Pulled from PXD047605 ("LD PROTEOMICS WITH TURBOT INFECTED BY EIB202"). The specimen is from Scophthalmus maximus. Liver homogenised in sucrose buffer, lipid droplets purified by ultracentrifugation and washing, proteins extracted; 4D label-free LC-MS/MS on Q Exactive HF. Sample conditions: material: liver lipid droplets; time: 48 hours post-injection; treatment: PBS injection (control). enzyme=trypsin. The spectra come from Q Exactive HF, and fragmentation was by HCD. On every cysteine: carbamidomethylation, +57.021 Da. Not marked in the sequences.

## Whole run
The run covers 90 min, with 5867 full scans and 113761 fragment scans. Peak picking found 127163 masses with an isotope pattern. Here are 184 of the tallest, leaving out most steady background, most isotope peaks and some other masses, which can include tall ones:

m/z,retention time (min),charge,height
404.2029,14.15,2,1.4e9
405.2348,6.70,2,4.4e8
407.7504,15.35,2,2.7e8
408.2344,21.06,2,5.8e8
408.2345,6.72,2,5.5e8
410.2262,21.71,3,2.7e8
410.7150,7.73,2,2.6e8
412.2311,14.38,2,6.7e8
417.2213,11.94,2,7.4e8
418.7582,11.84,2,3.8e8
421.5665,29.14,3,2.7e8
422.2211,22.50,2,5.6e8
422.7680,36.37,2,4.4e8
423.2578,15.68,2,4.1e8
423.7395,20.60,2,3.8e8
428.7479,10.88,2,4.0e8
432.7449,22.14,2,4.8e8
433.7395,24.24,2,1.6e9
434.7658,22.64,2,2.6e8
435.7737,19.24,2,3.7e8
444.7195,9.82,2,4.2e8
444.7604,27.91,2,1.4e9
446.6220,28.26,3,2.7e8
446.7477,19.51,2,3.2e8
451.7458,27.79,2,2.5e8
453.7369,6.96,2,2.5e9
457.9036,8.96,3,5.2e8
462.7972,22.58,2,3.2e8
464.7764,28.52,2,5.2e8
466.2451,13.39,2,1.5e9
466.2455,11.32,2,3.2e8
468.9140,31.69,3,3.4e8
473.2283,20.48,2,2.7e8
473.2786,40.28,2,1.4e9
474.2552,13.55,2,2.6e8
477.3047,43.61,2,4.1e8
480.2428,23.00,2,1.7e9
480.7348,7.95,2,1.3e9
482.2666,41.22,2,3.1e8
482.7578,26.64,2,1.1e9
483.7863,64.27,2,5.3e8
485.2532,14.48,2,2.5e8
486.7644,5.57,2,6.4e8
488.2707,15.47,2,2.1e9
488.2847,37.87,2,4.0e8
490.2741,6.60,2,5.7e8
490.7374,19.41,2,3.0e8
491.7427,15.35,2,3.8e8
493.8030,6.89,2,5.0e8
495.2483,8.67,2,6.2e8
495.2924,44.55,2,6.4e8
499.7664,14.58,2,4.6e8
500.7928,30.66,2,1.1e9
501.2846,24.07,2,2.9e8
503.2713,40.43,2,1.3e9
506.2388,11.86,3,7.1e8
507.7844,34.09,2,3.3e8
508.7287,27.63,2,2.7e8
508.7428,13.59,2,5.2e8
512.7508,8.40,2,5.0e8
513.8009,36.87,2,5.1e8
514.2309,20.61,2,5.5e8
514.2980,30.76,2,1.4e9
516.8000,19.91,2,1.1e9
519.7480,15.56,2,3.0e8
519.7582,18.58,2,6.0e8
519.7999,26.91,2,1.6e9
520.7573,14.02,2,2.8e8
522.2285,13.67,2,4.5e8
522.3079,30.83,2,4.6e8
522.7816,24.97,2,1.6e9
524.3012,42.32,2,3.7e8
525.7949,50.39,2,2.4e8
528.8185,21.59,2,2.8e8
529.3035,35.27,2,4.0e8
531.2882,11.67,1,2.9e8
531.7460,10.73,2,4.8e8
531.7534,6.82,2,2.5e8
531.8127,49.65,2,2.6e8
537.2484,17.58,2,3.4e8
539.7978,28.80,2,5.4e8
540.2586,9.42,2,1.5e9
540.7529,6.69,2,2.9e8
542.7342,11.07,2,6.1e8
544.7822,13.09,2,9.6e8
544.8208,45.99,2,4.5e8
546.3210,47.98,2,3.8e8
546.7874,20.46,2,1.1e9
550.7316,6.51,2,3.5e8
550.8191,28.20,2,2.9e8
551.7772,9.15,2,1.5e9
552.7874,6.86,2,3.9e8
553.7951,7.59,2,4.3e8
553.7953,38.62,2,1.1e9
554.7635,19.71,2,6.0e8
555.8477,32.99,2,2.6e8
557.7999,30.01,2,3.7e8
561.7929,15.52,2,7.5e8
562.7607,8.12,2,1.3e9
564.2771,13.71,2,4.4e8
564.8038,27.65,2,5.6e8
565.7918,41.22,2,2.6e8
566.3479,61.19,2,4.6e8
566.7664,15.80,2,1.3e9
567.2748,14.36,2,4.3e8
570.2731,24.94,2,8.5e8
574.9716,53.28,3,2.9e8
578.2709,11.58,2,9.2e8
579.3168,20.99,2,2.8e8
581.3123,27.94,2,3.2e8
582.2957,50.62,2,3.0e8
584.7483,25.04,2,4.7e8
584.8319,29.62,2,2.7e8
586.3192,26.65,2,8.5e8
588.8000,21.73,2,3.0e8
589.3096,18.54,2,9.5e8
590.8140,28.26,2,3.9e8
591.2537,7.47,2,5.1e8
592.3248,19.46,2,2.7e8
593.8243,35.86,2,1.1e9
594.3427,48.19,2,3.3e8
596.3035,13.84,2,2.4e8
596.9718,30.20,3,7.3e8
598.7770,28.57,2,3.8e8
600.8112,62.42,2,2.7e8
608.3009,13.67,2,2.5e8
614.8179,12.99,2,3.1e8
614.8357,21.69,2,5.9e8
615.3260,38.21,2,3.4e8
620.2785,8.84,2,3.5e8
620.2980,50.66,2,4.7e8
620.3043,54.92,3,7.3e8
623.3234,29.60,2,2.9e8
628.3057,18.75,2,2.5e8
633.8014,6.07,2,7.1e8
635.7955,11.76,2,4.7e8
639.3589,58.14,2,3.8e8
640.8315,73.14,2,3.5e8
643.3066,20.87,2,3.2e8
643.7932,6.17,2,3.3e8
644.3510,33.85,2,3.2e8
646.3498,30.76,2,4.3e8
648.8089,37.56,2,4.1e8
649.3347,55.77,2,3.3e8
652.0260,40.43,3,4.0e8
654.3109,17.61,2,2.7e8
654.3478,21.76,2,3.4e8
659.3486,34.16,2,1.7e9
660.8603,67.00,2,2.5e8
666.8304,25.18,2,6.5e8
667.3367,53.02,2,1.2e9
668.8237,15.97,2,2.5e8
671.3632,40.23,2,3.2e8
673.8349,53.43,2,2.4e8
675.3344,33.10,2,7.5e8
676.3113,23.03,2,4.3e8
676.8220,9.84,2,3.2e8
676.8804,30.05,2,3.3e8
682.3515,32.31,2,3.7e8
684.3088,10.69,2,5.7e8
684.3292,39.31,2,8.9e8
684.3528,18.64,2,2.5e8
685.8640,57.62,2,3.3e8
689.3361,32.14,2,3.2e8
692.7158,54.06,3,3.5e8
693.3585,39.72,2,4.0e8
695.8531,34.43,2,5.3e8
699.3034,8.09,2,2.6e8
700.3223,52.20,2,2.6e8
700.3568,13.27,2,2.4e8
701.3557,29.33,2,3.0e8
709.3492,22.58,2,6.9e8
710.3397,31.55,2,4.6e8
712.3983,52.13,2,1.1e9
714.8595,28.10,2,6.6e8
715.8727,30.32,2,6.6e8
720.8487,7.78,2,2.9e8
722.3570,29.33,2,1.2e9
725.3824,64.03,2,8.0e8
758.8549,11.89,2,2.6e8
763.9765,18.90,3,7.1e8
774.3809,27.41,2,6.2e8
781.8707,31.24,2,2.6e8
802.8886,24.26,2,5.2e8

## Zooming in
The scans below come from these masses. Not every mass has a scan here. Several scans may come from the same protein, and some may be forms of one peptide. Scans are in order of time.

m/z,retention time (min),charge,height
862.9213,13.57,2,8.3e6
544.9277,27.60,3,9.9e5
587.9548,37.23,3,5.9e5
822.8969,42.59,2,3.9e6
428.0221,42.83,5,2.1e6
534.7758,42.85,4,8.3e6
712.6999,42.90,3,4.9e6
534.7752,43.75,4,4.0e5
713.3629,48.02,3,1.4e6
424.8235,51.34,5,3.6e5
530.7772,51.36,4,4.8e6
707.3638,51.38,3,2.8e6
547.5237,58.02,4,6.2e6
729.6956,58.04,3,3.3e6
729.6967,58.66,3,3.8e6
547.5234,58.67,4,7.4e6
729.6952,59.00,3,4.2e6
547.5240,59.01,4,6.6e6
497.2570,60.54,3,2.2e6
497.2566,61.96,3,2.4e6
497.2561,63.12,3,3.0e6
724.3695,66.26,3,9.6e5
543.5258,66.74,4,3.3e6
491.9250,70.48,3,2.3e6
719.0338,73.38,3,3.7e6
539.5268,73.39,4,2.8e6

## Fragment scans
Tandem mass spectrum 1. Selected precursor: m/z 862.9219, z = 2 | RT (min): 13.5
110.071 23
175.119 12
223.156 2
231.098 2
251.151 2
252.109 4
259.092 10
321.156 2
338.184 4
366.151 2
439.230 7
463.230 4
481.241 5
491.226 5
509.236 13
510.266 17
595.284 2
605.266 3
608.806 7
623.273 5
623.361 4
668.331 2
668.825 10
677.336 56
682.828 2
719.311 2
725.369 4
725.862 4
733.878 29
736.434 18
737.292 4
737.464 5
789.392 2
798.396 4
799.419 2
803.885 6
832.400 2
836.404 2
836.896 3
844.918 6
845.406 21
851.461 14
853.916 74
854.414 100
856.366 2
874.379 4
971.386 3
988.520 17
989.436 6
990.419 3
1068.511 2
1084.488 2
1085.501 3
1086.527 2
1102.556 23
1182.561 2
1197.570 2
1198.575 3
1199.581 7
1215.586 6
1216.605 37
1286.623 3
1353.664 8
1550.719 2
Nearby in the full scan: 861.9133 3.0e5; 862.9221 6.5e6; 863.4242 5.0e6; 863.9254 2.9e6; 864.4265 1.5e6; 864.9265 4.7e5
Proposed sequence: EEIHNNHDLIATYR [high]
Source protein: Protein NDRG1-like (SMAX5B_015639, A0A2U9CYR0)
Fragment annotation:
175.119	y1+
338.184	y2+
439.230	y3+
510.266	y4+
736.434	y6+
851.461	y7+
988.520	y8+
1102.556	y9+
1216.605	y10+
608.806	y10++
1353.664	y11+
677.336	y11++
733.878	y12++
798.396	y13++
259.092	b2+
509.236	b4+
623.273	b5+
874.379	b7+
1286.623	b11+
1550.719	b13+
321.156	y2-NH3+
1199.581	y10-NH3+
668.331	y11-H2O++
668.825	y11-NH3++
725.369	y12-NH3++
789.392	y13-H2O++
491.226	b4-H2O+
605.266	b5-H2O+
719.311	b6-H2O+
856.366	b7-H2O+
971.386	b8-H2O+
1084.488	b9-H2O+
1197.570	b10-H2O+
231.098	a2+
481.241	a4+
595.284	a5+
853.916	parent-H2O++
854.414	parent-NH3++
223.156	int(IH-CO)
251.151	int(IH)
252.109	int(HN)
366.151	int(HNN)
110.071	Imm-H

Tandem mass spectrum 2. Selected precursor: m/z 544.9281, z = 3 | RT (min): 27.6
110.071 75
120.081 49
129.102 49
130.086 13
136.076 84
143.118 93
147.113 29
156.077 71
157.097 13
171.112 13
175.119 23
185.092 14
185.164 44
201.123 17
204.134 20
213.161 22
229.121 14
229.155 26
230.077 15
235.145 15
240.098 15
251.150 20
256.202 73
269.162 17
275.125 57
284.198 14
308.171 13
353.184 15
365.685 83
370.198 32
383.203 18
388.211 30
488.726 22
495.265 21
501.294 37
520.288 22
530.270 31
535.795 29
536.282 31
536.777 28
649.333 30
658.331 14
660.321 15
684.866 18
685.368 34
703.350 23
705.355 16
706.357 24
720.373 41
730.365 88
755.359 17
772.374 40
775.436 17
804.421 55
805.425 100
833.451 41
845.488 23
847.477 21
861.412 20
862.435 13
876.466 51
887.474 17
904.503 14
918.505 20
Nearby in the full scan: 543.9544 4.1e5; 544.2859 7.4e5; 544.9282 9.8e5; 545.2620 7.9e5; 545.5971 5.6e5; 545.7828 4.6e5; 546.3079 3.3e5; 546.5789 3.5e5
Proposed sequence: HHILNDMNQFNLH [high]
Source protein: Protein NDRG1-like (SMAX5B_015639, A0A2U9CYR0)
Fragment annotation:
156.077	y1+
269.162	y2+
383.203	y3+
530.270	y4+
658.331	y5+
772.374	y6+
275.125	b2+
388.211	b3+
501.294	b4+
251.150	b4++
308.171	b5++
730.365	b6+
365.685	b6++
861.412	b7+
370.198	b3-H2O+
110.071	Imm-H
120.081	Imm-F

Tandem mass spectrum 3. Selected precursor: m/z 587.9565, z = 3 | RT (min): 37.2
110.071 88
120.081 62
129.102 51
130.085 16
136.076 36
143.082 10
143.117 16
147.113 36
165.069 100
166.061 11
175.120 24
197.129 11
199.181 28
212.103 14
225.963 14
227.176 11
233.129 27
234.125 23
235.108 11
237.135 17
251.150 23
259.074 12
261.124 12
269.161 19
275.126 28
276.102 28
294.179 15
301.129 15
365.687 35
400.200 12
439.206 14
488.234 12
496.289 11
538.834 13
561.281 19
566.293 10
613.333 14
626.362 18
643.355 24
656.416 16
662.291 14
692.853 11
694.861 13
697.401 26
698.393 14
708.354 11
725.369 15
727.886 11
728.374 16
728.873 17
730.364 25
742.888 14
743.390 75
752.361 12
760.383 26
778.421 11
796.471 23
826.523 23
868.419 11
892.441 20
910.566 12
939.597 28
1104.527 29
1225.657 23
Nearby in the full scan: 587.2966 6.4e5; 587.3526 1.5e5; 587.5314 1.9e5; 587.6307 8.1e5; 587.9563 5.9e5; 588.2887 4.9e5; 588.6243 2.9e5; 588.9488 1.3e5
Relative to scan 2, this peptide measures about 129.09 Da heavier. The peaks in common include that scan's b2+, b4++, b6+ and b6++.
Proposed sequence: HHILNDM(+15.99)NQFNLHL [high]
Source protein: Protein NDRG1-like (SMAX5B_015639, A0A2U9CYR0)
Fragment annotation:
269.161	y2+
496.289	y4+
643.355	y5+
275.126	b2+
251.150	b4++
730.364	b6+
365.687	b6++
439.206	b7++
110.071	Imm-H
120.081	Imm-F

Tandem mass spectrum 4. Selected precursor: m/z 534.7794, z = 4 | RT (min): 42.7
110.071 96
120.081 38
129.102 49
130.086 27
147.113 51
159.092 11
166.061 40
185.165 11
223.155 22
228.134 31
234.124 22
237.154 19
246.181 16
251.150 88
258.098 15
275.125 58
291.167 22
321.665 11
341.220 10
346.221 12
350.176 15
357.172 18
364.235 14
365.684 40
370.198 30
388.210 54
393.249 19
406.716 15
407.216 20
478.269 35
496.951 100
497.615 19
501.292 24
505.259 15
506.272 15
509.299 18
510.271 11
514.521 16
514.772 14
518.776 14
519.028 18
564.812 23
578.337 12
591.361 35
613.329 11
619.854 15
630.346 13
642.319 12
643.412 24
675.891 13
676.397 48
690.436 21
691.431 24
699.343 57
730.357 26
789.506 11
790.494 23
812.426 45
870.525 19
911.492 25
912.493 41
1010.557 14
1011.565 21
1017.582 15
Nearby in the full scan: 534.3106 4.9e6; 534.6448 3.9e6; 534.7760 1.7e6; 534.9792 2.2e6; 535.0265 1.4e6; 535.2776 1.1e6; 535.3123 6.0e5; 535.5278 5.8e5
Relative to scan 3, this peptide measures about 374.24 Da heavier. Recurring here: scan 3's b2+, b4++, b6+ and b6++. Shifted by that mass: that scan's y4+ to 870.525 (y7+ here), y5+ to 1017.582 (y8+ here).
Proposed sequence: HHILNDM(+15.99)NQFNLHLFVK [fairly high]
Source protein: Protein NDRG1-like (SMAX5B_015639, A0A2U9CYR0)
Fragment annotation:
147.113	y1+
246.181	y2+
393.249	y3+
870.525	y7+
1017.582	y8+
509.299	y8++
630.346	y10++
275.125	b2+
388.210	b3+
501.292	b4+
251.150	b4++
730.357	b6+
365.684	b6++
129.102	y1-H2O+
130.086	y1-NH3+
564.812	y9-NH3++
370.198	b3-H2O+
357.172	b6-NH3++
518.776	parent-CH4SO++++
341.220	int(ILN)
364.235	int(HIL)
110.071	Imm-H
120.081	Imm-F
519.028	parent-CH4SO++++ iso1

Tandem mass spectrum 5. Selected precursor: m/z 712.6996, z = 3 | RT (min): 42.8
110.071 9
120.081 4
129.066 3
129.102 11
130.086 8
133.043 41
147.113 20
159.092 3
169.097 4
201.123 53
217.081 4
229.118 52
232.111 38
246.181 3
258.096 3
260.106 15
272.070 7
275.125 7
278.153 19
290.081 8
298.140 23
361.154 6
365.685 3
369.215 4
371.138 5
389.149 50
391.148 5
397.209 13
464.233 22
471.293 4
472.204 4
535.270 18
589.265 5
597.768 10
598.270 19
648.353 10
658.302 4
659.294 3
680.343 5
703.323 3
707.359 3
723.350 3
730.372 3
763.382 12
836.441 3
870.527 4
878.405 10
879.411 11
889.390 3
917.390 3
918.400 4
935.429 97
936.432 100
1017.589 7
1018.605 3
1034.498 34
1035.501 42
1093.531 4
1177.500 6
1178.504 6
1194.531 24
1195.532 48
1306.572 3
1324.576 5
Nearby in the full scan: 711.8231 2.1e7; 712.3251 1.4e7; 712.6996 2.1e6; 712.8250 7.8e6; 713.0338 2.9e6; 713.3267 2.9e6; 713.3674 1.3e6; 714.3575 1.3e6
The same neutral mass as scan 4, in a different charge state and at about the same time. Shared peaks include that scan's b2+, b6++, y1+, y2+, y7+ and y8+.
Proposed sequence: HHILNDM(+15.99)NQFNLHLFVK [fairly high]
Source protein: Protein NDRG1-like (SMAX5B_015639, A0A2U9CYR0)
Fragment annotation:
147.113	y1+
246.181	y2+
870.527	y7+
1017.589	y8+
275.125	b2+
365.685	b6++
129.102	y1-H2O+
130.086	y1-NH3+
110.071	Imm-H
120.081	Imm-F
Likely interfering peptide: VECVGDDIAWMK (2+), giving b2+ 229.118, y2+ 278.153, b3+ 389.149, y3+ 464.233, y4+ 535.270, y5+ 648.353, y6+ 763.382, y7+ 878.405, y8+ 935.429, y9+ 1034.498, y10+ 1194.531

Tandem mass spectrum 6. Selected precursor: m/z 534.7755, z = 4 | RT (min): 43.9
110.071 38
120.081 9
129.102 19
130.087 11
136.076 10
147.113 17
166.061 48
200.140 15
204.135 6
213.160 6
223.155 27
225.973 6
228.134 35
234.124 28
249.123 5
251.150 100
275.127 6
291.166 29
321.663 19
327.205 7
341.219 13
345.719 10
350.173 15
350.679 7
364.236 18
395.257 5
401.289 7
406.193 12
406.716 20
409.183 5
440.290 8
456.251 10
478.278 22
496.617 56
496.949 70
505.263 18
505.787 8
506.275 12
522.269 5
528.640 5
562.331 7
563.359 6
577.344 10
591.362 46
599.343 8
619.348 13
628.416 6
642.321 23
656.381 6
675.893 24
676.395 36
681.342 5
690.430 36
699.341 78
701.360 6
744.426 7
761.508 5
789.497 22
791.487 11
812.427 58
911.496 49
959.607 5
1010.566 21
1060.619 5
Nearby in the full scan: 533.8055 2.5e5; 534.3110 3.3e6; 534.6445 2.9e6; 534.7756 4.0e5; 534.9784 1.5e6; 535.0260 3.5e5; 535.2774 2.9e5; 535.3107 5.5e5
Proposed sequence: HHILNDM(+15.99)NQFNLHLFVK [low]
Source protein: Protein NDRG1-like (SMAX5B_015639, A0A2U9CYR0), if the peptide is right
Fragment annotation:
147.113	y1+
275.127	b2+
251.150	b4++
129.102	y1-H2O+
130.087	y1-NH3+
110.071	Imm-H
120.081	Imm-F

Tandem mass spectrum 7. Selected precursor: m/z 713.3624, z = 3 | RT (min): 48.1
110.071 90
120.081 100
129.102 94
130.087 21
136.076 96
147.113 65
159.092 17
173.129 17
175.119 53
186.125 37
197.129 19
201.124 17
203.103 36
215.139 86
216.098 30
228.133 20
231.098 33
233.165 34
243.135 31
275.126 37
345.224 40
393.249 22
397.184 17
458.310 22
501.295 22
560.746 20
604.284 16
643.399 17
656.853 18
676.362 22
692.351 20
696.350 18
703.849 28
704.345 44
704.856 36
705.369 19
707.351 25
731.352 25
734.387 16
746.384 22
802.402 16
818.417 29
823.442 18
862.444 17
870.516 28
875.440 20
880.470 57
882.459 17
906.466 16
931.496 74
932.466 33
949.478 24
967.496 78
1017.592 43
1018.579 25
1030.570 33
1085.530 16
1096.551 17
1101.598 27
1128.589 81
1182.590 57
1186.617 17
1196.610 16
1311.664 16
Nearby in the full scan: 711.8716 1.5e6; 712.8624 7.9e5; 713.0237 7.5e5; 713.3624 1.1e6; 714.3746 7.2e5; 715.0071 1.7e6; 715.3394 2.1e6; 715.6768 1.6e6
Proposed sequence: HHILN(+0.98)DM(+15.99)NQFNLHLFVK via the M+1 peak [low]
Source protein: Protein NDRG1-like (SMAX5B_015639, A0A2U9CYR0), if the peptide is right
Fragment annotation:
147.113	y1+
393.249	y3+
197.129	y3++
643.399	y5+
870.516	y7+
1017.592	y8+
875.440	y14++
275.126	b2+
501.295	b4+
731.352	b6+
560.746	b9++
129.102	y1-H2O+
130.087	y1-NH3+
707.351	parent-NH3+++
110.071	Imm-H
120.081	Imm-F

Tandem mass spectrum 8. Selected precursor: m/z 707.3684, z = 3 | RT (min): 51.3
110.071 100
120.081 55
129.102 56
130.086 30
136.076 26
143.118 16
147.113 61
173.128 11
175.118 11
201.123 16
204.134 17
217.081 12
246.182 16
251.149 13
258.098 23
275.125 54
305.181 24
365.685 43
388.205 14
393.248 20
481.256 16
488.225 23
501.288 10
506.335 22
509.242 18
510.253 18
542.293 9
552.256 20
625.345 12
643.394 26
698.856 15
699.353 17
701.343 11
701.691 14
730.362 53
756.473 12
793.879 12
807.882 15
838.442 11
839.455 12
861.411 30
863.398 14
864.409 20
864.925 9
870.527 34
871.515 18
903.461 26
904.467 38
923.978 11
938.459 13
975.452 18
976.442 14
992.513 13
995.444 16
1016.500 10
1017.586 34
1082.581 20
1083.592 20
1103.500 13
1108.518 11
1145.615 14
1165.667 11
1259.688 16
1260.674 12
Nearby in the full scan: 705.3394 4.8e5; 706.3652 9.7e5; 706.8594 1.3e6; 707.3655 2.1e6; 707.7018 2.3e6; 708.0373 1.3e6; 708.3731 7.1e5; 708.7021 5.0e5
Against scan 5, the neutral mass is about 15.99 Da lighter. The peaks in common include that scan's b2+, b6++, y1+, y2+, y7+ and y8+.
Proposed sequence: HHILNDMNQFNLHLFVK [high]
Source protein: Protein NDRG1-like (SMAX5B_015639, A0A2U9CYR0)
Fragment annotation:
147.113	y1+
246.182	y2+
393.248	y3+
506.335	y4+
643.394	y5+
756.473	y6+
870.527	y7+
1017.586	y8+
1259.688	y10+
275.125	b2+
388.205	b3+
501.288	b4+
251.149	b4++
730.362	b6+
365.685	b6++
861.411	b7+
975.452	b8+
488.225	b8++
1103.500	b9+
552.256	b9++
807.882	b13++
129.102	y1-H2O+
130.086	y1-NH3+
701.691	parent-NH3+++
110.071	Imm-H
120.081	Imm-F

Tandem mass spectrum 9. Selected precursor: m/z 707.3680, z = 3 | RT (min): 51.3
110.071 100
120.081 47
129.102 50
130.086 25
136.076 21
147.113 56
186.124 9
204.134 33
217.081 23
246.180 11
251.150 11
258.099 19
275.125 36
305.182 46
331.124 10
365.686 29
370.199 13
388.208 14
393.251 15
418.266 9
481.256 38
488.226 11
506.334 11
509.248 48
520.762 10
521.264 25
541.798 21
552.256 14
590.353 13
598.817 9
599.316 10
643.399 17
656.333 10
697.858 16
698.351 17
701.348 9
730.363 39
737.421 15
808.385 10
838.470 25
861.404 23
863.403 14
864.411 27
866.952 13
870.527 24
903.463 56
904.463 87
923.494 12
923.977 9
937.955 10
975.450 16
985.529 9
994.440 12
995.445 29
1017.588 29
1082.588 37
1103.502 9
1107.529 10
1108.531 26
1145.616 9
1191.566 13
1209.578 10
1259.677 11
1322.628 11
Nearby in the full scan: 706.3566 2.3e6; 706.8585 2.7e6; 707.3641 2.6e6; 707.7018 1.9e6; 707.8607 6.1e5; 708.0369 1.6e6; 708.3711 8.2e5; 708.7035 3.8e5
The same precursor as scan 8 and at about the same time. The peaks in common include that scan's y1+, y2+, y3+, y4+, y5+, y7+, y8+ and y10+.
Proposed sequence: HHILNDMNQFNLHLFVK [high]
Source protein: Protein NDRG1-like (SMAX5B_015639, A0A2U9CYR0)
Fragment annotation:
147.113	y1+
246.180	y2+
393.251	y3+
506.334	y4+
643.399	y5+
870.527	y7+
1017.588	y8+
1259.677	y10+
866.952	y14++
923.494	y15++
275.125	b2+
388.208	b3+
251.150	b4++
730.363	b6+
365.686	b6++
861.404	b7+
975.450	b8+
488.226	b8++
1103.502	b9+
552.256	b9++
937.955	b15++
129.102	y1-H2O+
130.086	y1-NH3+
370.199	b3-H2O+
110.071	Imm-H
120.081	Imm-F

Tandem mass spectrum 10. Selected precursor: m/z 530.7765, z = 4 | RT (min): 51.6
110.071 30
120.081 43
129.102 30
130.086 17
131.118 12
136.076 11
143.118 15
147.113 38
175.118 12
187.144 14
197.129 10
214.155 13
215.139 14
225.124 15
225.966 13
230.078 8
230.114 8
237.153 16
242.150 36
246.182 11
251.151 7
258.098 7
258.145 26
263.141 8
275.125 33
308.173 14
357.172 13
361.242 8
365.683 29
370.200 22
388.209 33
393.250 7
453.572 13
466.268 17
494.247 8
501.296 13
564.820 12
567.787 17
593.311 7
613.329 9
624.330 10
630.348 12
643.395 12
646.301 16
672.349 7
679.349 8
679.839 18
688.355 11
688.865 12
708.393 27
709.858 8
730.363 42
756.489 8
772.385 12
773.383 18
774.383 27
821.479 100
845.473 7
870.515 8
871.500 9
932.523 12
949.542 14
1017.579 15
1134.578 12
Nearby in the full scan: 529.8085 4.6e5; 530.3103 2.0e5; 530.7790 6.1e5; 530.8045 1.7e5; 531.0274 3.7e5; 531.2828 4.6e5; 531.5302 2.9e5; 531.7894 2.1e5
Same neutral mass as scan 9, in a different charge state and at about the same time. Recurring here: scan 9's b6+, b6++, y1+, y2+, y3+, y5+, y7+ and y8+.
Proposed sequence: HHILNDMNQFNLHLFVK [high]
Source protein: Protein NDRG1-like (SMAX5B_015639, A0A2U9CYR0)
Fragment annotation:
147.113	y1+
246.182	y2+
393.250	y3+
197.129	y3++
643.395	y5+
215.139	y5+++
756.489	y6+
870.515	y7+
1017.579	y8+
630.348	y10++
275.125	b2+
388.209	b3+
501.296	b4+
251.151	b4++
308.173	b5++
730.363	b6+
365.683	b6++
129.102	y1-H2O+
130.086	y1-NH3+
564.820	y9-NH3++
370.200	b3-H2O+
357.172	b6-NH3++
230.078	int(ND)
110.071	Imm-H
120.081	Imm-F

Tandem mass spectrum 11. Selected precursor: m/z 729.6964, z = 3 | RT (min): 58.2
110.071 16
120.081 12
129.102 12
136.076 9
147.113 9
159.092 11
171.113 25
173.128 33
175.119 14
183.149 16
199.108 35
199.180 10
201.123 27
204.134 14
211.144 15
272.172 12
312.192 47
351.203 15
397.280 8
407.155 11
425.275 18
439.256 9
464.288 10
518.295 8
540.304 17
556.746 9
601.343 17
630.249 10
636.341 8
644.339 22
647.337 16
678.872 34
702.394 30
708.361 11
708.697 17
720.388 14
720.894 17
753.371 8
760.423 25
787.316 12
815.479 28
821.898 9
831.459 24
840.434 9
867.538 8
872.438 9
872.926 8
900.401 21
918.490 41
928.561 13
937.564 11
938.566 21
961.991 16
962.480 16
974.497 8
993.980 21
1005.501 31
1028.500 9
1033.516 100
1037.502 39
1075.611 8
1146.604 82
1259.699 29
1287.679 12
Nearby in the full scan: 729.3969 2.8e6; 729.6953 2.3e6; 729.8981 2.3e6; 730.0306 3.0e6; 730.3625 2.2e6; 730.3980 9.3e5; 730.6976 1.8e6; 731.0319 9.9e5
Proposed sequence: ISGWTHAM(+15.99)PDM(+15.99)IITHLFGK [high]
Source protein: Protein NDRG1-like (SMAX5B_015639, A0A2U9CYR0)
Fragment annotation:
147.113	y1+
204.134	y2+
351.203	y3+
464.288	y4+
601.343	y5+
702.394	y6+
815.479	y7+
928.561	y8+
1075.611	y9+
1287.679	y11+
644.339	y11++
821.898	y14++
872.438	y15++
993.980	y17++
1037.502	y18++
201.123	b2+
753.371	b7+
900.401	b8+
556.746	b10++
129.102	y1-H2O+
840.434	y15-CH4SO++
1005.501	y18-CH4SO++
1028.500	y18-H2O++
173.128	a2+
708.361	parent-CH4SO+++
110.071	Imm-H
120.081	Imm-F
159.092	Imm-W
708.697	parent-CH4SO+++ iso1
Likely interfering peptide: TPILDSALEETLR (2+), giving y1+ 175.119, b2+ 199.108, b3+ 312.192, b4+ 425.275, y4+ 518.295, b5+ 540.304, y5+ 647.337, y6+ 760.423, y7+ 831.459, y8+ 918.490, y9+ 1033.516, y10+ 1146.604

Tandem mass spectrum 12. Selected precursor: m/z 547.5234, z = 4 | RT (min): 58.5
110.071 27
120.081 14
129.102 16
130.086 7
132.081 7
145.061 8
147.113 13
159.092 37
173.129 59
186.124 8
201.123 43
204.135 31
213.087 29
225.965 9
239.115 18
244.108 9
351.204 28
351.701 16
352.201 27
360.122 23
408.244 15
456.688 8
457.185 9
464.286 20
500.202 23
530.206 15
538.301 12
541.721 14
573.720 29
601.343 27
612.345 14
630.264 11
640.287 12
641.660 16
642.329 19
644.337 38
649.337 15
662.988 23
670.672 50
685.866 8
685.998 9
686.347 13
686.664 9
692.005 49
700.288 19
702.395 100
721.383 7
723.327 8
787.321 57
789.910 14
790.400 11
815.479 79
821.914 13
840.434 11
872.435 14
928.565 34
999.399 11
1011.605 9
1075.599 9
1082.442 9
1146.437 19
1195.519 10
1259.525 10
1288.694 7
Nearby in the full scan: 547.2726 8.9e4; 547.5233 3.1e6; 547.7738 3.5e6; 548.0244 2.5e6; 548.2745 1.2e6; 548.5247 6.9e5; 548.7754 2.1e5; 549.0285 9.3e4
The same neutral mass as scan 11, at another charge and at about the same time. The peaks in common include scan 11's y5+, y6+, y7+, y8+, y9+, y11++, y14++ and y15++.
Proposed sequence: ISGWTHAM(+15.99)PDM(+15.99)IITHLFGK [high]
Source protein: Protein NDRG1-like (SMAX5B_015639, A0A2U9CYR0)
Fragment annotation:
147.113	y1+
204.135	y2+
351.204	y3+
464.286	y4+
601.343	y5+
702.395	y6+
351.701	y6++
815.479	y7+
408.244	y7++
928.565	y8+
1075.599	y9+
538.301	y9++
644.337	y11++
821.914	y14++
872.435	y15++
662.988	y17+++
692.005	y18+++
201.123	b2+
1259.525	b11+
630.264	b11++
129.102	y1-H2O+
130.086	y1-NH3+
186.124	y2-H2O+
1011.605	y9-CH4SO+
612.345	y11-CH4SO++
789.910	y14-CH4SO++
840.434	y15-CH4SO++
1195.519	b11-CH4SO+
173.129	a2+
145.061	int(SG)
213.087	int(PD)
239.115	int(TH)
244.108	int(GW)
352.201	int(ITH)
360.122	int(M(+15.99)PD)
457.185	int(THAM(+15.99))
110.071	Imm-H
120.081	Imm-F
159.092	Imm-W

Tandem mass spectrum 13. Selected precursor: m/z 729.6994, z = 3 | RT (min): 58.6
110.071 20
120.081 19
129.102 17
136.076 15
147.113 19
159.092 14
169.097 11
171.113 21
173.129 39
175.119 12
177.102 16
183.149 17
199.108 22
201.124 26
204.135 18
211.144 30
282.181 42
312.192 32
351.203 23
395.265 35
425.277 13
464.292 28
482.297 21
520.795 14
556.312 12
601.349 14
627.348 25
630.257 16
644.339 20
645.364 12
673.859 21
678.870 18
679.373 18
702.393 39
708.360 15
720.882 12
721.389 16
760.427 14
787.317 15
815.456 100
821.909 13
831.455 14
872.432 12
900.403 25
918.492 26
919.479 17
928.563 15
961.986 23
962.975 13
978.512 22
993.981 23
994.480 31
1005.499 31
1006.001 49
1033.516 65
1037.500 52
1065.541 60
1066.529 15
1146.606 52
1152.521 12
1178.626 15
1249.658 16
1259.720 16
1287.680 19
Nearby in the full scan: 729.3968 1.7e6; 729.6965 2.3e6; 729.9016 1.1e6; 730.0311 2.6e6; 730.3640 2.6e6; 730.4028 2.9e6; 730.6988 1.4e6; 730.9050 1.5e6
Same precursor as scan 11 and at about the same time. The peaks in common include that scan's y6+, y8+, y11+, y11++, y14++, y15++, y17++ and y18++.
Proposed sequence: ISGWTHAM(+15.99)PDM(+15.99)IITHLFGK [high]
Source protein: Protein NDRG1-like (SMAX5B_015639, A0A2U9CYR0)
Fragment annotation:
147.113	y1+
204.135	y2+
351.203	y3+
464.292	y4+
601.349	y5+
702.393	y6+
928.563	y8+
1287.680	y11+
644.339	y11++
821.909	y14++
872.432	y15++
993.981	y17++
1037.500	y18++
201.124	b2+
900.403	b8+
129.102	y1-H2O+
961.986	y17-CH4SO++
1005.499	y18-CH4SO++
173.129	a2+
708.360	parent-CH4SO+++
110.071	Imm-H
120.081	Imm-F
159.092	Imm-W
994.480	y17++ iso1
1006.001	y18-CH4SO++ iso1
Likely interfering peptide: TPILDSALEETLR (2+), giving y1+ 175.119, b2+ 199.108, b3+ 312.192, b4+ 425.277, y7+ 831.455, y8+ 918.492, y9+ 1033.516, y10+ 1146.606

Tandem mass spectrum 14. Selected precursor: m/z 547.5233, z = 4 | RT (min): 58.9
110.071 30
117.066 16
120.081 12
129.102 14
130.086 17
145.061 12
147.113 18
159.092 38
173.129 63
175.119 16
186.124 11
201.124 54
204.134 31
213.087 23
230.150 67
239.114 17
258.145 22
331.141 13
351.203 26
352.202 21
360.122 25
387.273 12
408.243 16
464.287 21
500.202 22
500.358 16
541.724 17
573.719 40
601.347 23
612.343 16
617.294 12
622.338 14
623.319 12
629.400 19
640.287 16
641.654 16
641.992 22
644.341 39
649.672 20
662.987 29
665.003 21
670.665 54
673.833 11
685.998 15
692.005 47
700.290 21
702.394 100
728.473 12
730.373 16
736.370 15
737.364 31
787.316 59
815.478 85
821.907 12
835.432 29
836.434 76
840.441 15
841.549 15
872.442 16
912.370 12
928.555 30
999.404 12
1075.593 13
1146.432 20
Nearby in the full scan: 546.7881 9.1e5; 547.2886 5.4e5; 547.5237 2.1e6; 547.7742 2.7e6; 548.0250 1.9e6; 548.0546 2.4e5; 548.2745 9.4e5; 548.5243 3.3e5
Same precursor as scan 12 and at about the same time. Recurring here: that scan's y7+, y7++, y8+, y9+, y11++, y14++, y17+++ and y18+++.
Proposed sequence: ISGWTHAM(+15.99)PDM(+15.99)IITHLFGK [high]
Source protein: Protein NDRG1-like (SMAX5B_015639, A0A2U9CYR0)
Fragment annotation:
147.113	y1+
204.134	y2+
351.203	y3+
464.287	y4+
601.347	y5+
702.394	y6+
815.478	y7+
408.243	y7++
928.555	y8+
1075.593	y9+
644.341	y11++
821.907	y14++
662.987	y17+++
692.005	y18+++
201.124	b2+
258.145	b3+
129.102	y1-H2O+
130.086	y1-NH3+
186.124	y2-H2O+
612.343	y11-CH4SO++
173.129	a2+
230.150	a3+
117.066	int(SG-CO)
145.061	int(SG)
213.087	int(PD)
239.114	int(TH)
331.141	int(SGW)
360.122	int(M(+15.99)PD)
110.071	Imm-H
120.081	Imm-F
159.092	Imm-W

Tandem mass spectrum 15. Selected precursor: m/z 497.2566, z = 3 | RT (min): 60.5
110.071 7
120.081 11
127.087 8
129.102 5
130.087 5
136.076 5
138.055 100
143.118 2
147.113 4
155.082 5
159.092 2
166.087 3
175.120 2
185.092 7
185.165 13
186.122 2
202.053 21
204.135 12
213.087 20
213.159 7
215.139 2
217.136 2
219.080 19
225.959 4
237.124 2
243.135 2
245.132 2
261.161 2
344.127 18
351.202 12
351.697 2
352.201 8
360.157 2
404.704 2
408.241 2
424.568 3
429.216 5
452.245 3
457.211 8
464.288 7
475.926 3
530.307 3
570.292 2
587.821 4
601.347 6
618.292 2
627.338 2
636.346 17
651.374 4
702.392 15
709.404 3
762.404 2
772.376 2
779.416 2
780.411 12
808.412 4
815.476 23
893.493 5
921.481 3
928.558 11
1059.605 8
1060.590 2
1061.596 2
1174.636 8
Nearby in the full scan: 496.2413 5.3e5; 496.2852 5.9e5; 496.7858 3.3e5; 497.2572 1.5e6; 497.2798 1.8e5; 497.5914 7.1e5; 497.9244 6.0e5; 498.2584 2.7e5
Against scan 14, this peptide measures about 697.32 Da lighter. Shared peaks include scan 14's y2+, y3+, y4+, y5+, y6+, y7+, y7++ and y8+.
Proposed sequence: AM(+15.99)PDMIITHLFGK [high]
Source protein: Protein NDRG1-like (SMAX5B_015639, A0A2U9CYR0)
Fragment annotation:
147.113	y1+
204.135	y2+
351.202	y3+
464.288	y4+
601.347	y5+
702.392	y6+
351.697	y6++
815.476	y7+
408.241	y7++
928.558	y8+
1059.605	y9+
530.307	y9++
1174.636	y10+
587.821	y10++
636.346	y11++
424.568	y11+++
219.080	b2+
570.292	b10++
129.102	y1-H2O+
130.087	y1-NH3+
186.122	y2-H2O+
627.338	y11-H2O++
155.082	b2-CH4SO+
475.926	parent-CH4SO+++
344.127	int(PDM)
352.201	int(ITH)
360.157	int(DMI)
457.211	int(PDMI)
110.071	Imm-H
120.081	Imm-F

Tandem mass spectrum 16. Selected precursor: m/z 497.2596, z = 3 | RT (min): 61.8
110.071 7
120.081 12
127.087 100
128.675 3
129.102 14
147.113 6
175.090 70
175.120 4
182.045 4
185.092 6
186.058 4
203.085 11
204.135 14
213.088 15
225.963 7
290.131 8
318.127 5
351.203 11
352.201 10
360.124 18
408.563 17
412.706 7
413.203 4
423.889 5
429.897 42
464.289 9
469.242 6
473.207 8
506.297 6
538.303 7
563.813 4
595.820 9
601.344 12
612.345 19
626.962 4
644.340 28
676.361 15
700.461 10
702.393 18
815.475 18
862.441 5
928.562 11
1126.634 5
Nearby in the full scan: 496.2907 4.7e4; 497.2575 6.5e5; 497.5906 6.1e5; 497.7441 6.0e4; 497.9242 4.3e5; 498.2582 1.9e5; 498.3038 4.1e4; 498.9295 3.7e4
The same precursor as scan 15. A modification may sit on another residue here, which would move the fragments between the two sites. The peaks in common include scan 15's y1+, y2+, y3+, y4+, y5+, y6+, y7+ and y8+.
Proposed sequence: AMPDM(+15.99)IITHLFGK [fairly high]
Source protein: Protein NDRG1-like (SMAX5B_015639, A0A2U9CYR0)
Fragment annotation:
147.113	y1+
204.135	y2+
351.203	y3+
464.289	y4+
601.344	y5+
702.393	y6+
815.475	y7+
928.562	y8+
538.303	y9++
595.820	y10++
644.340	y11++
429.897	y11+++
203.085	b2+
129.102	y1-H2O+
1126.634	y10-CH4SO+
563.813	y10-CH4SO++
612.345	y11-CH4SO++
175.090	a2+
185.092	int(PD-CO)
213.088	int(PD)
360.124	int(PDM(+15.99))
473.207	int(PDM(+15.99)I)
110.071	Imm-H
120.081	Imm-F

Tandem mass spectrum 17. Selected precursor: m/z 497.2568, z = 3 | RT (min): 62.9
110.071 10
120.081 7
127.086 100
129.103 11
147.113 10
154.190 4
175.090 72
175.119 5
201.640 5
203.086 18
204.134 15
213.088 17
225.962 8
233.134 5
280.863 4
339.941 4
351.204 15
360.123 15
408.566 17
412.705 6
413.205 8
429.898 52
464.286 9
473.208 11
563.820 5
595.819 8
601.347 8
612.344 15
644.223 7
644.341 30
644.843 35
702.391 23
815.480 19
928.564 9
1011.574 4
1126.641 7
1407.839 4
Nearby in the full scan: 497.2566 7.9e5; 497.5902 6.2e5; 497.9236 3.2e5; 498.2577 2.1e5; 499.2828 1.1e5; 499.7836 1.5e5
The same precursor as scan 15, but 2 min later. A modification may sit on another residue here, which would move the fragments between the two sites. The peaks in common include scan 15's y1+, y2+, y3+, y4+, y5+, y6+, y7+ and y8+.
Proposed sequence: AMPDM(+15.99)IITHLFGK [high]
Source protein: Protein NDRG1-like (SMAX5B_015639, A0A2U9CYR0)
Fragment annotation:
147.113	y1+
204.134	y2+
351.204	y3+
464.286	y4+
601.347	y5+
702.391	y6+
815.480	y7+
928.564	y8+
595.819	y10++
644.341	y11++
429.898	y11+++
203.086	b2+
129.103	y1-H2O+
563.820	y10-CH4SO++
612.344	y11-CH4SO++
175.090	a2+
213.088	int(PD)
360.123	int(PDM(+15.99))
473.208	int(PDM(+15.99)I)
110.071	Imm-H
120.081	Imm-F
644.843	y11++ iso1

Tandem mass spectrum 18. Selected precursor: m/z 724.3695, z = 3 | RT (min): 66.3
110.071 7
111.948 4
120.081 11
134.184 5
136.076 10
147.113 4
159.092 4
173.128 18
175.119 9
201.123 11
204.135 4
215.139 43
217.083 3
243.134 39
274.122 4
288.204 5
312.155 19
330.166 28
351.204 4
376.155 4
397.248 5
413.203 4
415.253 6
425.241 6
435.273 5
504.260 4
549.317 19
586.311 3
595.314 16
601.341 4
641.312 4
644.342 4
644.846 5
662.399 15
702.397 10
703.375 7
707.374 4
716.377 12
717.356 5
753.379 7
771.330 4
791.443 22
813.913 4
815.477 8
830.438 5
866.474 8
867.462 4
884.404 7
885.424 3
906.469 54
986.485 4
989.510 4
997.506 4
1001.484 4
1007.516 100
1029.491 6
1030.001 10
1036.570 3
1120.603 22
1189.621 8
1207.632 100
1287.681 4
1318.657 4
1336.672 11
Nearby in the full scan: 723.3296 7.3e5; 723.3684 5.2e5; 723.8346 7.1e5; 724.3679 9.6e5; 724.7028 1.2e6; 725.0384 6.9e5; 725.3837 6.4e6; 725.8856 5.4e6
Relative to scan 14, this peptide measures about 15.98 Da lighter. Recurring here: that scan's b2+, y1+, y2+, y3+, y5+, y6+, y7+ and y11++. Shifted by that mass, divided by the ion's charge: that scan's y14++ to 813.913.
Proposed sequence: ISGWTHAMPDM(+15.99)IITHLFGK [fairly high]
Source protein: Protein NDRG1-like (SMAX5B_015639, A0A2U9CYR0)
Fragment annotation:
147.113	y1+
204.135	y2+
351.204	y3+
601.341	y5+
702.397	y6+
815.477	y7+
1287.681	y11+
644.342	y11++
813.913	y14++
1029.491	y18++
201.123	b2+
753.379	b7+
884.404	b8+
997.506	y18-CH4SO++
173.128	a2+
110.071	Imm-H
120.081	Imm-F
159.092	Imm-W
644.846	y11++ iso1
1030.001	y18++ iso1

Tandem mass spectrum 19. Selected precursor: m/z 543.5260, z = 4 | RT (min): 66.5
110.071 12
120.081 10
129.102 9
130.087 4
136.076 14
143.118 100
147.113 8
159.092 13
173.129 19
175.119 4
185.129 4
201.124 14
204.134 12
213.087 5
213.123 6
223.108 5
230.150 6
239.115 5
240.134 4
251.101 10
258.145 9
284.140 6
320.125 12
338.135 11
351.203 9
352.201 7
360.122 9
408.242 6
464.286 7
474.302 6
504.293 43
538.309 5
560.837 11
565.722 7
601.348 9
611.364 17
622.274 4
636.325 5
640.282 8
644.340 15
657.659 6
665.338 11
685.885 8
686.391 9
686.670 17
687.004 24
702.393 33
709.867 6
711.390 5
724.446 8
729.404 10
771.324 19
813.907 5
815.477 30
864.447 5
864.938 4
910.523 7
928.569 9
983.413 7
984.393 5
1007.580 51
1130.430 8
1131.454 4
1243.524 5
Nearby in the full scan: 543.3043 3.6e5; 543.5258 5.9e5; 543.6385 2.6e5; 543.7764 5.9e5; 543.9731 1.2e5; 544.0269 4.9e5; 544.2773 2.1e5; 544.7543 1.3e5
Same neutral mass as scan 18, at another charge and at about the same time. Recurring here: scan 18's y1+, y2+, y3+, y5+, y6+, y7+, y11++ and y14++.
Proposed sequence: ISGWTHAMPDM(+15.99)IITHLFGK [high]
Source protein: Protein NDRG1-like (SMAX5B_015639, A0A2U9CYR0)
Fragment annotation:
147.113	y1+
204.134	y2+
351.203	y3+
464.286	y4+
601.348	y5+
702.393	y6+
815.477	y7+
408.242	y7++
928.569	y8+
538.309	y9++
644.340	y11++
709.867	y12++
813.907	y14++
657.659	y17+++
686.670	y18+++
201.124	b2+
258.145	b3+
1243.524	b11+
622.274	b11++
129.102	y1-H2O+
130.087	y1-NH3+
240.134	b3-H2O+
173.129	a2+
230.150	a3+
352.201	int(ITH)
360.122	int(PDM(+15.99))
110.071	Imm-H
120.081	Imm-F
159.092	Imm-W
687.004	y18+++ iso1

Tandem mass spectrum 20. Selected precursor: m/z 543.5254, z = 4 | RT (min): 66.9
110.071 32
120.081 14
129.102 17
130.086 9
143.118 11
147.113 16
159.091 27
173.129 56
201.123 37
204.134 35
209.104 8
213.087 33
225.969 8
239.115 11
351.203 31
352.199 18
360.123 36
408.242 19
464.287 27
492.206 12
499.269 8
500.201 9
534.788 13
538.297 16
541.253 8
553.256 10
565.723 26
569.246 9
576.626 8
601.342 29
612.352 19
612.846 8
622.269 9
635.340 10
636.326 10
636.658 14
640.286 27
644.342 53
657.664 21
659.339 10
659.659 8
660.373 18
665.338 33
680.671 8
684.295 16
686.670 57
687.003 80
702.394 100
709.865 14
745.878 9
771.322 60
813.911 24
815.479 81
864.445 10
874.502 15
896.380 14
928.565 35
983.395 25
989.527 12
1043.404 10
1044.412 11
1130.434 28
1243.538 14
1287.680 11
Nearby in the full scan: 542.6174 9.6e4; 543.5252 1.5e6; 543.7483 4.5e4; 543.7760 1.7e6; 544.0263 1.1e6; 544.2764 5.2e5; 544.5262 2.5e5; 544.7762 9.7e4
Same precursor as scan 19 and at about the same time. Recurring here: that scan's y7++, y8+, y9++, y11++, y12++, y14++, y17+++ and y18+++.
Proposed sequence: ISGWTHAMPDM(+15.99)IITHLFGK [high]
Source protein: Protein NDRG1-like (SMAX5B_015639, A0A2U9CYR0)
Fragment annotation:
147.113	y1+
204.134	y2+
351.203	y3+
464.287	y4+
601.342	y5+
702.394	y6+
815.479	y7+
408.242	y7++
928.565	y8+
538.297	y9++
1287.680	y11+
644.342	y11++
709.865	y12++
813.911	y14++
576.626	y15+++
657.664	y17+++
686.670	y18+++
201.123	b2+
622.269	b11++
129.102	y1-H2O+
130.086	y1-NH3+
635.340	y11-H2O++
173.129	a2+
209.104	int(HA)
213.087	int(PD)
239.115	int(TH)
352.199	int(ITH)
360.123	int(PDM(+15.99))
499.269	int(THLF)
110.071	Imm-H
120.081	Imm-F
159.091	Imm-W
687.003	y18+++ iso1

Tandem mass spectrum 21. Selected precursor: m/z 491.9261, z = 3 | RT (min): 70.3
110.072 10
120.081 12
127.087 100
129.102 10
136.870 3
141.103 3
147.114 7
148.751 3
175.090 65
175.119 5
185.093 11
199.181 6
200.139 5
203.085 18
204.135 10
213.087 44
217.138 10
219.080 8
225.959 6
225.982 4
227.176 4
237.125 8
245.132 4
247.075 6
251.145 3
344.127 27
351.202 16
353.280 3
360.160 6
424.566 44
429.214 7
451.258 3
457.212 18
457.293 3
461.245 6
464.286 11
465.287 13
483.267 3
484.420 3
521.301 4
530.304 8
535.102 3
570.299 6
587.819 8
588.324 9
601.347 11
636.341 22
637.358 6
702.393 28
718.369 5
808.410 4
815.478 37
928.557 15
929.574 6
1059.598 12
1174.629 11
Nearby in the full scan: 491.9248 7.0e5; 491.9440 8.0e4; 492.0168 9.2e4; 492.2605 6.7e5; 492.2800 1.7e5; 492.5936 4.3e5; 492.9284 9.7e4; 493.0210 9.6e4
Relative to scan 15, this peptide measures about 15.99 Da lighter. Recurring here: that scan's y7+, y8+, y9+, y9++, y10+, y10++, y11++ and y11+++. Shifted by that mass: that scan's b2+ to 203.085.
Proposed sequence: AMPDMIITHLFGK [high]
Source protein: Protein NDRG1-like (SMAX5B_015639, A0A2U9CYR0)
Fragment annotation:
147.114	y1+
204.135	y2+
351.202	y3+
464.286	y4+
601.347	y5+
702.393	y6+
815.478	y7+
928.557	y8+
1059.598	y9+
530.304	y9++
1174.629	y10+
587.819	y10++
636.341	y11++
424.566	y11+++
203.085	b2+
129.102	y1-H2O+
521.301	y9-H2O++
175.090	a2+
185.093	int(PD-CO)
199.181	int(II-CO)
213.087	int(PD)
217.138	int(MI-CO)
219.080	int(DM-CO)
227.176	int(II)
245.132	int(MI)
247.075	int(DM)
344.127	int(MPD)
360.160	int(DMI)
457.212	int(PDMI)
570.299	int(PDMII)
110.072	Imm-H
120.081	Imm-F
588.324	y10++ iso1

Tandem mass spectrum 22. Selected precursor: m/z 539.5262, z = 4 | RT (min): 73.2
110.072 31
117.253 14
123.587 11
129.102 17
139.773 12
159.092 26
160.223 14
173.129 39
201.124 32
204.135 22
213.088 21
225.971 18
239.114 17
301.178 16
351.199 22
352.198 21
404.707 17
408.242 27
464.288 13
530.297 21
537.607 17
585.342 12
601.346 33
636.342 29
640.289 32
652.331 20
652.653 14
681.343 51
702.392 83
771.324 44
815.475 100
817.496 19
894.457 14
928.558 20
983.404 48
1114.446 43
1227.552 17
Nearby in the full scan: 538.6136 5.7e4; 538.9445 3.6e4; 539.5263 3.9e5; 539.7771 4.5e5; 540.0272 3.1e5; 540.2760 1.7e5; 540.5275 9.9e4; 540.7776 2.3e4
Compared with scan 20, the neutral mass is about 16.00 Da lighter. The peaks in common include that scan's y2+, y3+, y4+, y5+, y6+, y7+, y7++ and y8+. Moved by the same mass, divided by the ion's charge: scan 20's y9++ to 530.297, y11++ to 636.342, y17+++ to 652.331, y18+++ to 681.343.
Proposed sequence: ISGWTHAMPDMIITHLFGK [high]
Source protein: Protein NDRG1-like (SMAX5B_015639, A0A2U9CYR0)
Fragment annotation:
204.135	y2+
351.199	y3+
464.288	y4+
601.346	y5+
301.178	y5++
702.392	y6+
815.475	y7+
408.242	y7++
928.558	y8+
530.297	y9++
636.342	y11++
537.607	y14+++
652.331	y17+++
681.343	y18+++
201.124	b2+
1227.552	b11+
129.102	y1-H2O+
173.129	a2+
213.088	int(PD)
239.114	int(TH)
352.198	int(ITH)
110.072	Imm-H
159.092	Imm-W

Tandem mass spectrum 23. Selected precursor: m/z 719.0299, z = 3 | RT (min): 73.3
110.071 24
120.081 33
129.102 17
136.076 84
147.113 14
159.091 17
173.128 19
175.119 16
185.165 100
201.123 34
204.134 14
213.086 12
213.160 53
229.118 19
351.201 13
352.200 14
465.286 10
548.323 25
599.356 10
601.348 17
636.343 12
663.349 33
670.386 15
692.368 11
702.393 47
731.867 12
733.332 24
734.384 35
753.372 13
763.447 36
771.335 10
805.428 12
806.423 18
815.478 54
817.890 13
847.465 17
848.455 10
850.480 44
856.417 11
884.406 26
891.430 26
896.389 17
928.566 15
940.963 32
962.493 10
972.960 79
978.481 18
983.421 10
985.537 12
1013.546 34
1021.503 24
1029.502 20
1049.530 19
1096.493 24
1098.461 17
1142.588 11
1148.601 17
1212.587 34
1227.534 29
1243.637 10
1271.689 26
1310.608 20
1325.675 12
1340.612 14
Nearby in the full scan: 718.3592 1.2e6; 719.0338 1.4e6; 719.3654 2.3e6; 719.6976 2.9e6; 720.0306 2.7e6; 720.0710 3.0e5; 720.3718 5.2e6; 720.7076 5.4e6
The same neutral mass as scan 22, in a different charge state and at about the same time. Recurring here: scan 22's b11+, y2+, y3+, y5+, y6+, y7+, y8+ and y11++.
Proposed sequence: ISGWTHAMPDMIITHLFGK [high]
Source protein: Protein NDRG1-like (SMAX5B_015639, A0A2U9CYR0)
Fragment annotation:
147.113	y1+
204.134	y2+
351.201	y3+
601.348	y5+
702.393	y6+
815.478	y7+
928.566	y8+
1271.689	y11+
636.343	y11++
1021.503	y18++
201.123	b2+
753.372	b7+
884.406	b8+
1096.493	b10+
1227.534	b11+
1340.612	b12+
129.102	y1-H2O+
940.963	y16-NH3++
173.128	a2+
856.417	a8+
352.200	int(ITH)
465.286	int(IITH)
110.071	Imm-H
120.081	Imm-F
159.091	Imm-W
Likely interfering peptide: VLYFGDHLYSDLADLM(+15.99)LR (3+), giving y1+ 175.119, b2+ 213.160, y4+ 548.323, y5+ 663.349, y6+ 734.384, y7+ 847.465, y8+ 962.493, y9+ 1049.530, y10+ 1212.587, b11+ 1310.608, y11+ 1325.675

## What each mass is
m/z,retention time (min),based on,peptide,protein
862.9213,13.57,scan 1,EEIHNNHDLIATYR,Protein NDRG1-like (A0A2U9CYR0)
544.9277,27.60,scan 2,HHILNDMNQFNLH,Protein NDRG1-like (A0A2U9CYR0)
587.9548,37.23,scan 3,HHILNDM(+15.99)NQFNLHL,Protein NDRG1-like (A0A2U9CYR0)
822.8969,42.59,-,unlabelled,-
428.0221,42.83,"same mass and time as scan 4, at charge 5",HHILNDM(+15.99)NQFNLHLFVK,Protein NDRG1-like (A0A2U9CYR0)
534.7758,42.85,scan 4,HHILNDM(+15.99)NQFNLHLFVK,Protein NDRG1-like (A0A2U9CYR0)
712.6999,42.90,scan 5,HHILNDM(+15.99)NQFNLHLFVK,Protein NDRG1-like (A0A2U9CYR0)
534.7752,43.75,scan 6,HHILNDM(+15.99)NQFNLHLFVK (only a guess),"Protein NDRG1-like (A0A2U9CYR0), if the peptide is right"
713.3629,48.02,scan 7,HHILN(+0.98)DM(+15.99)NQFNLHLFVK via the M+1 peak (uncertain),"Protein NDRG1-like (A0A2U9CYR0), if the peptide is right"
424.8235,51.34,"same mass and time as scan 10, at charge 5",HHILNDMNQFNLHLFVK,Protein NDRG1-like (A0A2U9CYR0)
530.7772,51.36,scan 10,HHILNDMNQFNLHLFVK,Protein NDRG1-like (A0A2U9CYR0)
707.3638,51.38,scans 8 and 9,HHILNDMNQFNLHLFVK,Protein NDRG1-like (A0A2U9CYR0)
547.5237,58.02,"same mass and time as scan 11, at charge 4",ISGWTHAM(+15.99)PDM(+15.99)IITHLFGK,Protein NDRG1-like (A0A2U9CYR0)
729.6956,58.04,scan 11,ISGWTHAM(+15.99)PDM(+15.99)IITHLFGK,Protein NDRG1-like (A0A2U9CYR0)
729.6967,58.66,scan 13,ISGWTHAM(+15.99)PDM(+15.99)IITHLFGK,Protein NDRG1-like (A0A2U9CYR0)
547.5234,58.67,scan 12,ISGWTHAM(+15.99)PDM(+15.99)IITHLFGK,Protein NDRG1-like (A0A2U9CYR0)
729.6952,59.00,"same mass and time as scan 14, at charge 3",ISGWTHAM(+15.99)PDM(+15.99)IITHLFGK,Protein NDRG1-like (A0A2U9CYR0)
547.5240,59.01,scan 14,ISGWTHAM(+15.99)PDM(+15.99)IITHLFGK,Protein NDRG1-like (A0A2U9CYR0)
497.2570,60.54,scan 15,AM(+15.99)PDMIITHLFGK,Protein NDRG1-like (A0A2U9CYR0)
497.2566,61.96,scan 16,AMPDM(+15.99)IITHLFGK,Protein NDRG1-like (A0A2U9CYR0)
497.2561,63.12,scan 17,AMPDM(+15.99)IITHLFGK,Protein NDRG1-like (A0A2U9CYR0)
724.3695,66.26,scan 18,ISGWTHAMPDM(+15.99)IITHLFGK,Protein NDRG1-like (A0A2U9CYR0)
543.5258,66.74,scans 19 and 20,ISGWTHAMPDM(+15.99)IITHLFGK,Protein NDRG1-like (A0A2U9CYR0)
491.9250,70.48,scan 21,AMPDMIITHLFGK,Protein NDRG1-like (A0A2U9CYR0)
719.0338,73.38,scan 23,ISGWTHAMPDMIITHLFGK,Protein NDRG1-like (A0A2U9CYR0)
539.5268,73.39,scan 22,ISGWTHAMPDMIITHLFGK,Protein NDRG1-like (A0A2U9CYR0)

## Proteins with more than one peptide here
- Scans 1, 2, 3, 4, 5, 8, 9, 10, 11, 12, 13, 14, 15, 16, 17, 18, 19, 20, 21, 22 and 23: 6 peptides of Protein NDRG1-like (SMAX5B_015639, A0A2U9CYR0). These scans cover residues 178-227 of its 389 residues. Scans 6 and 7 may belong here too.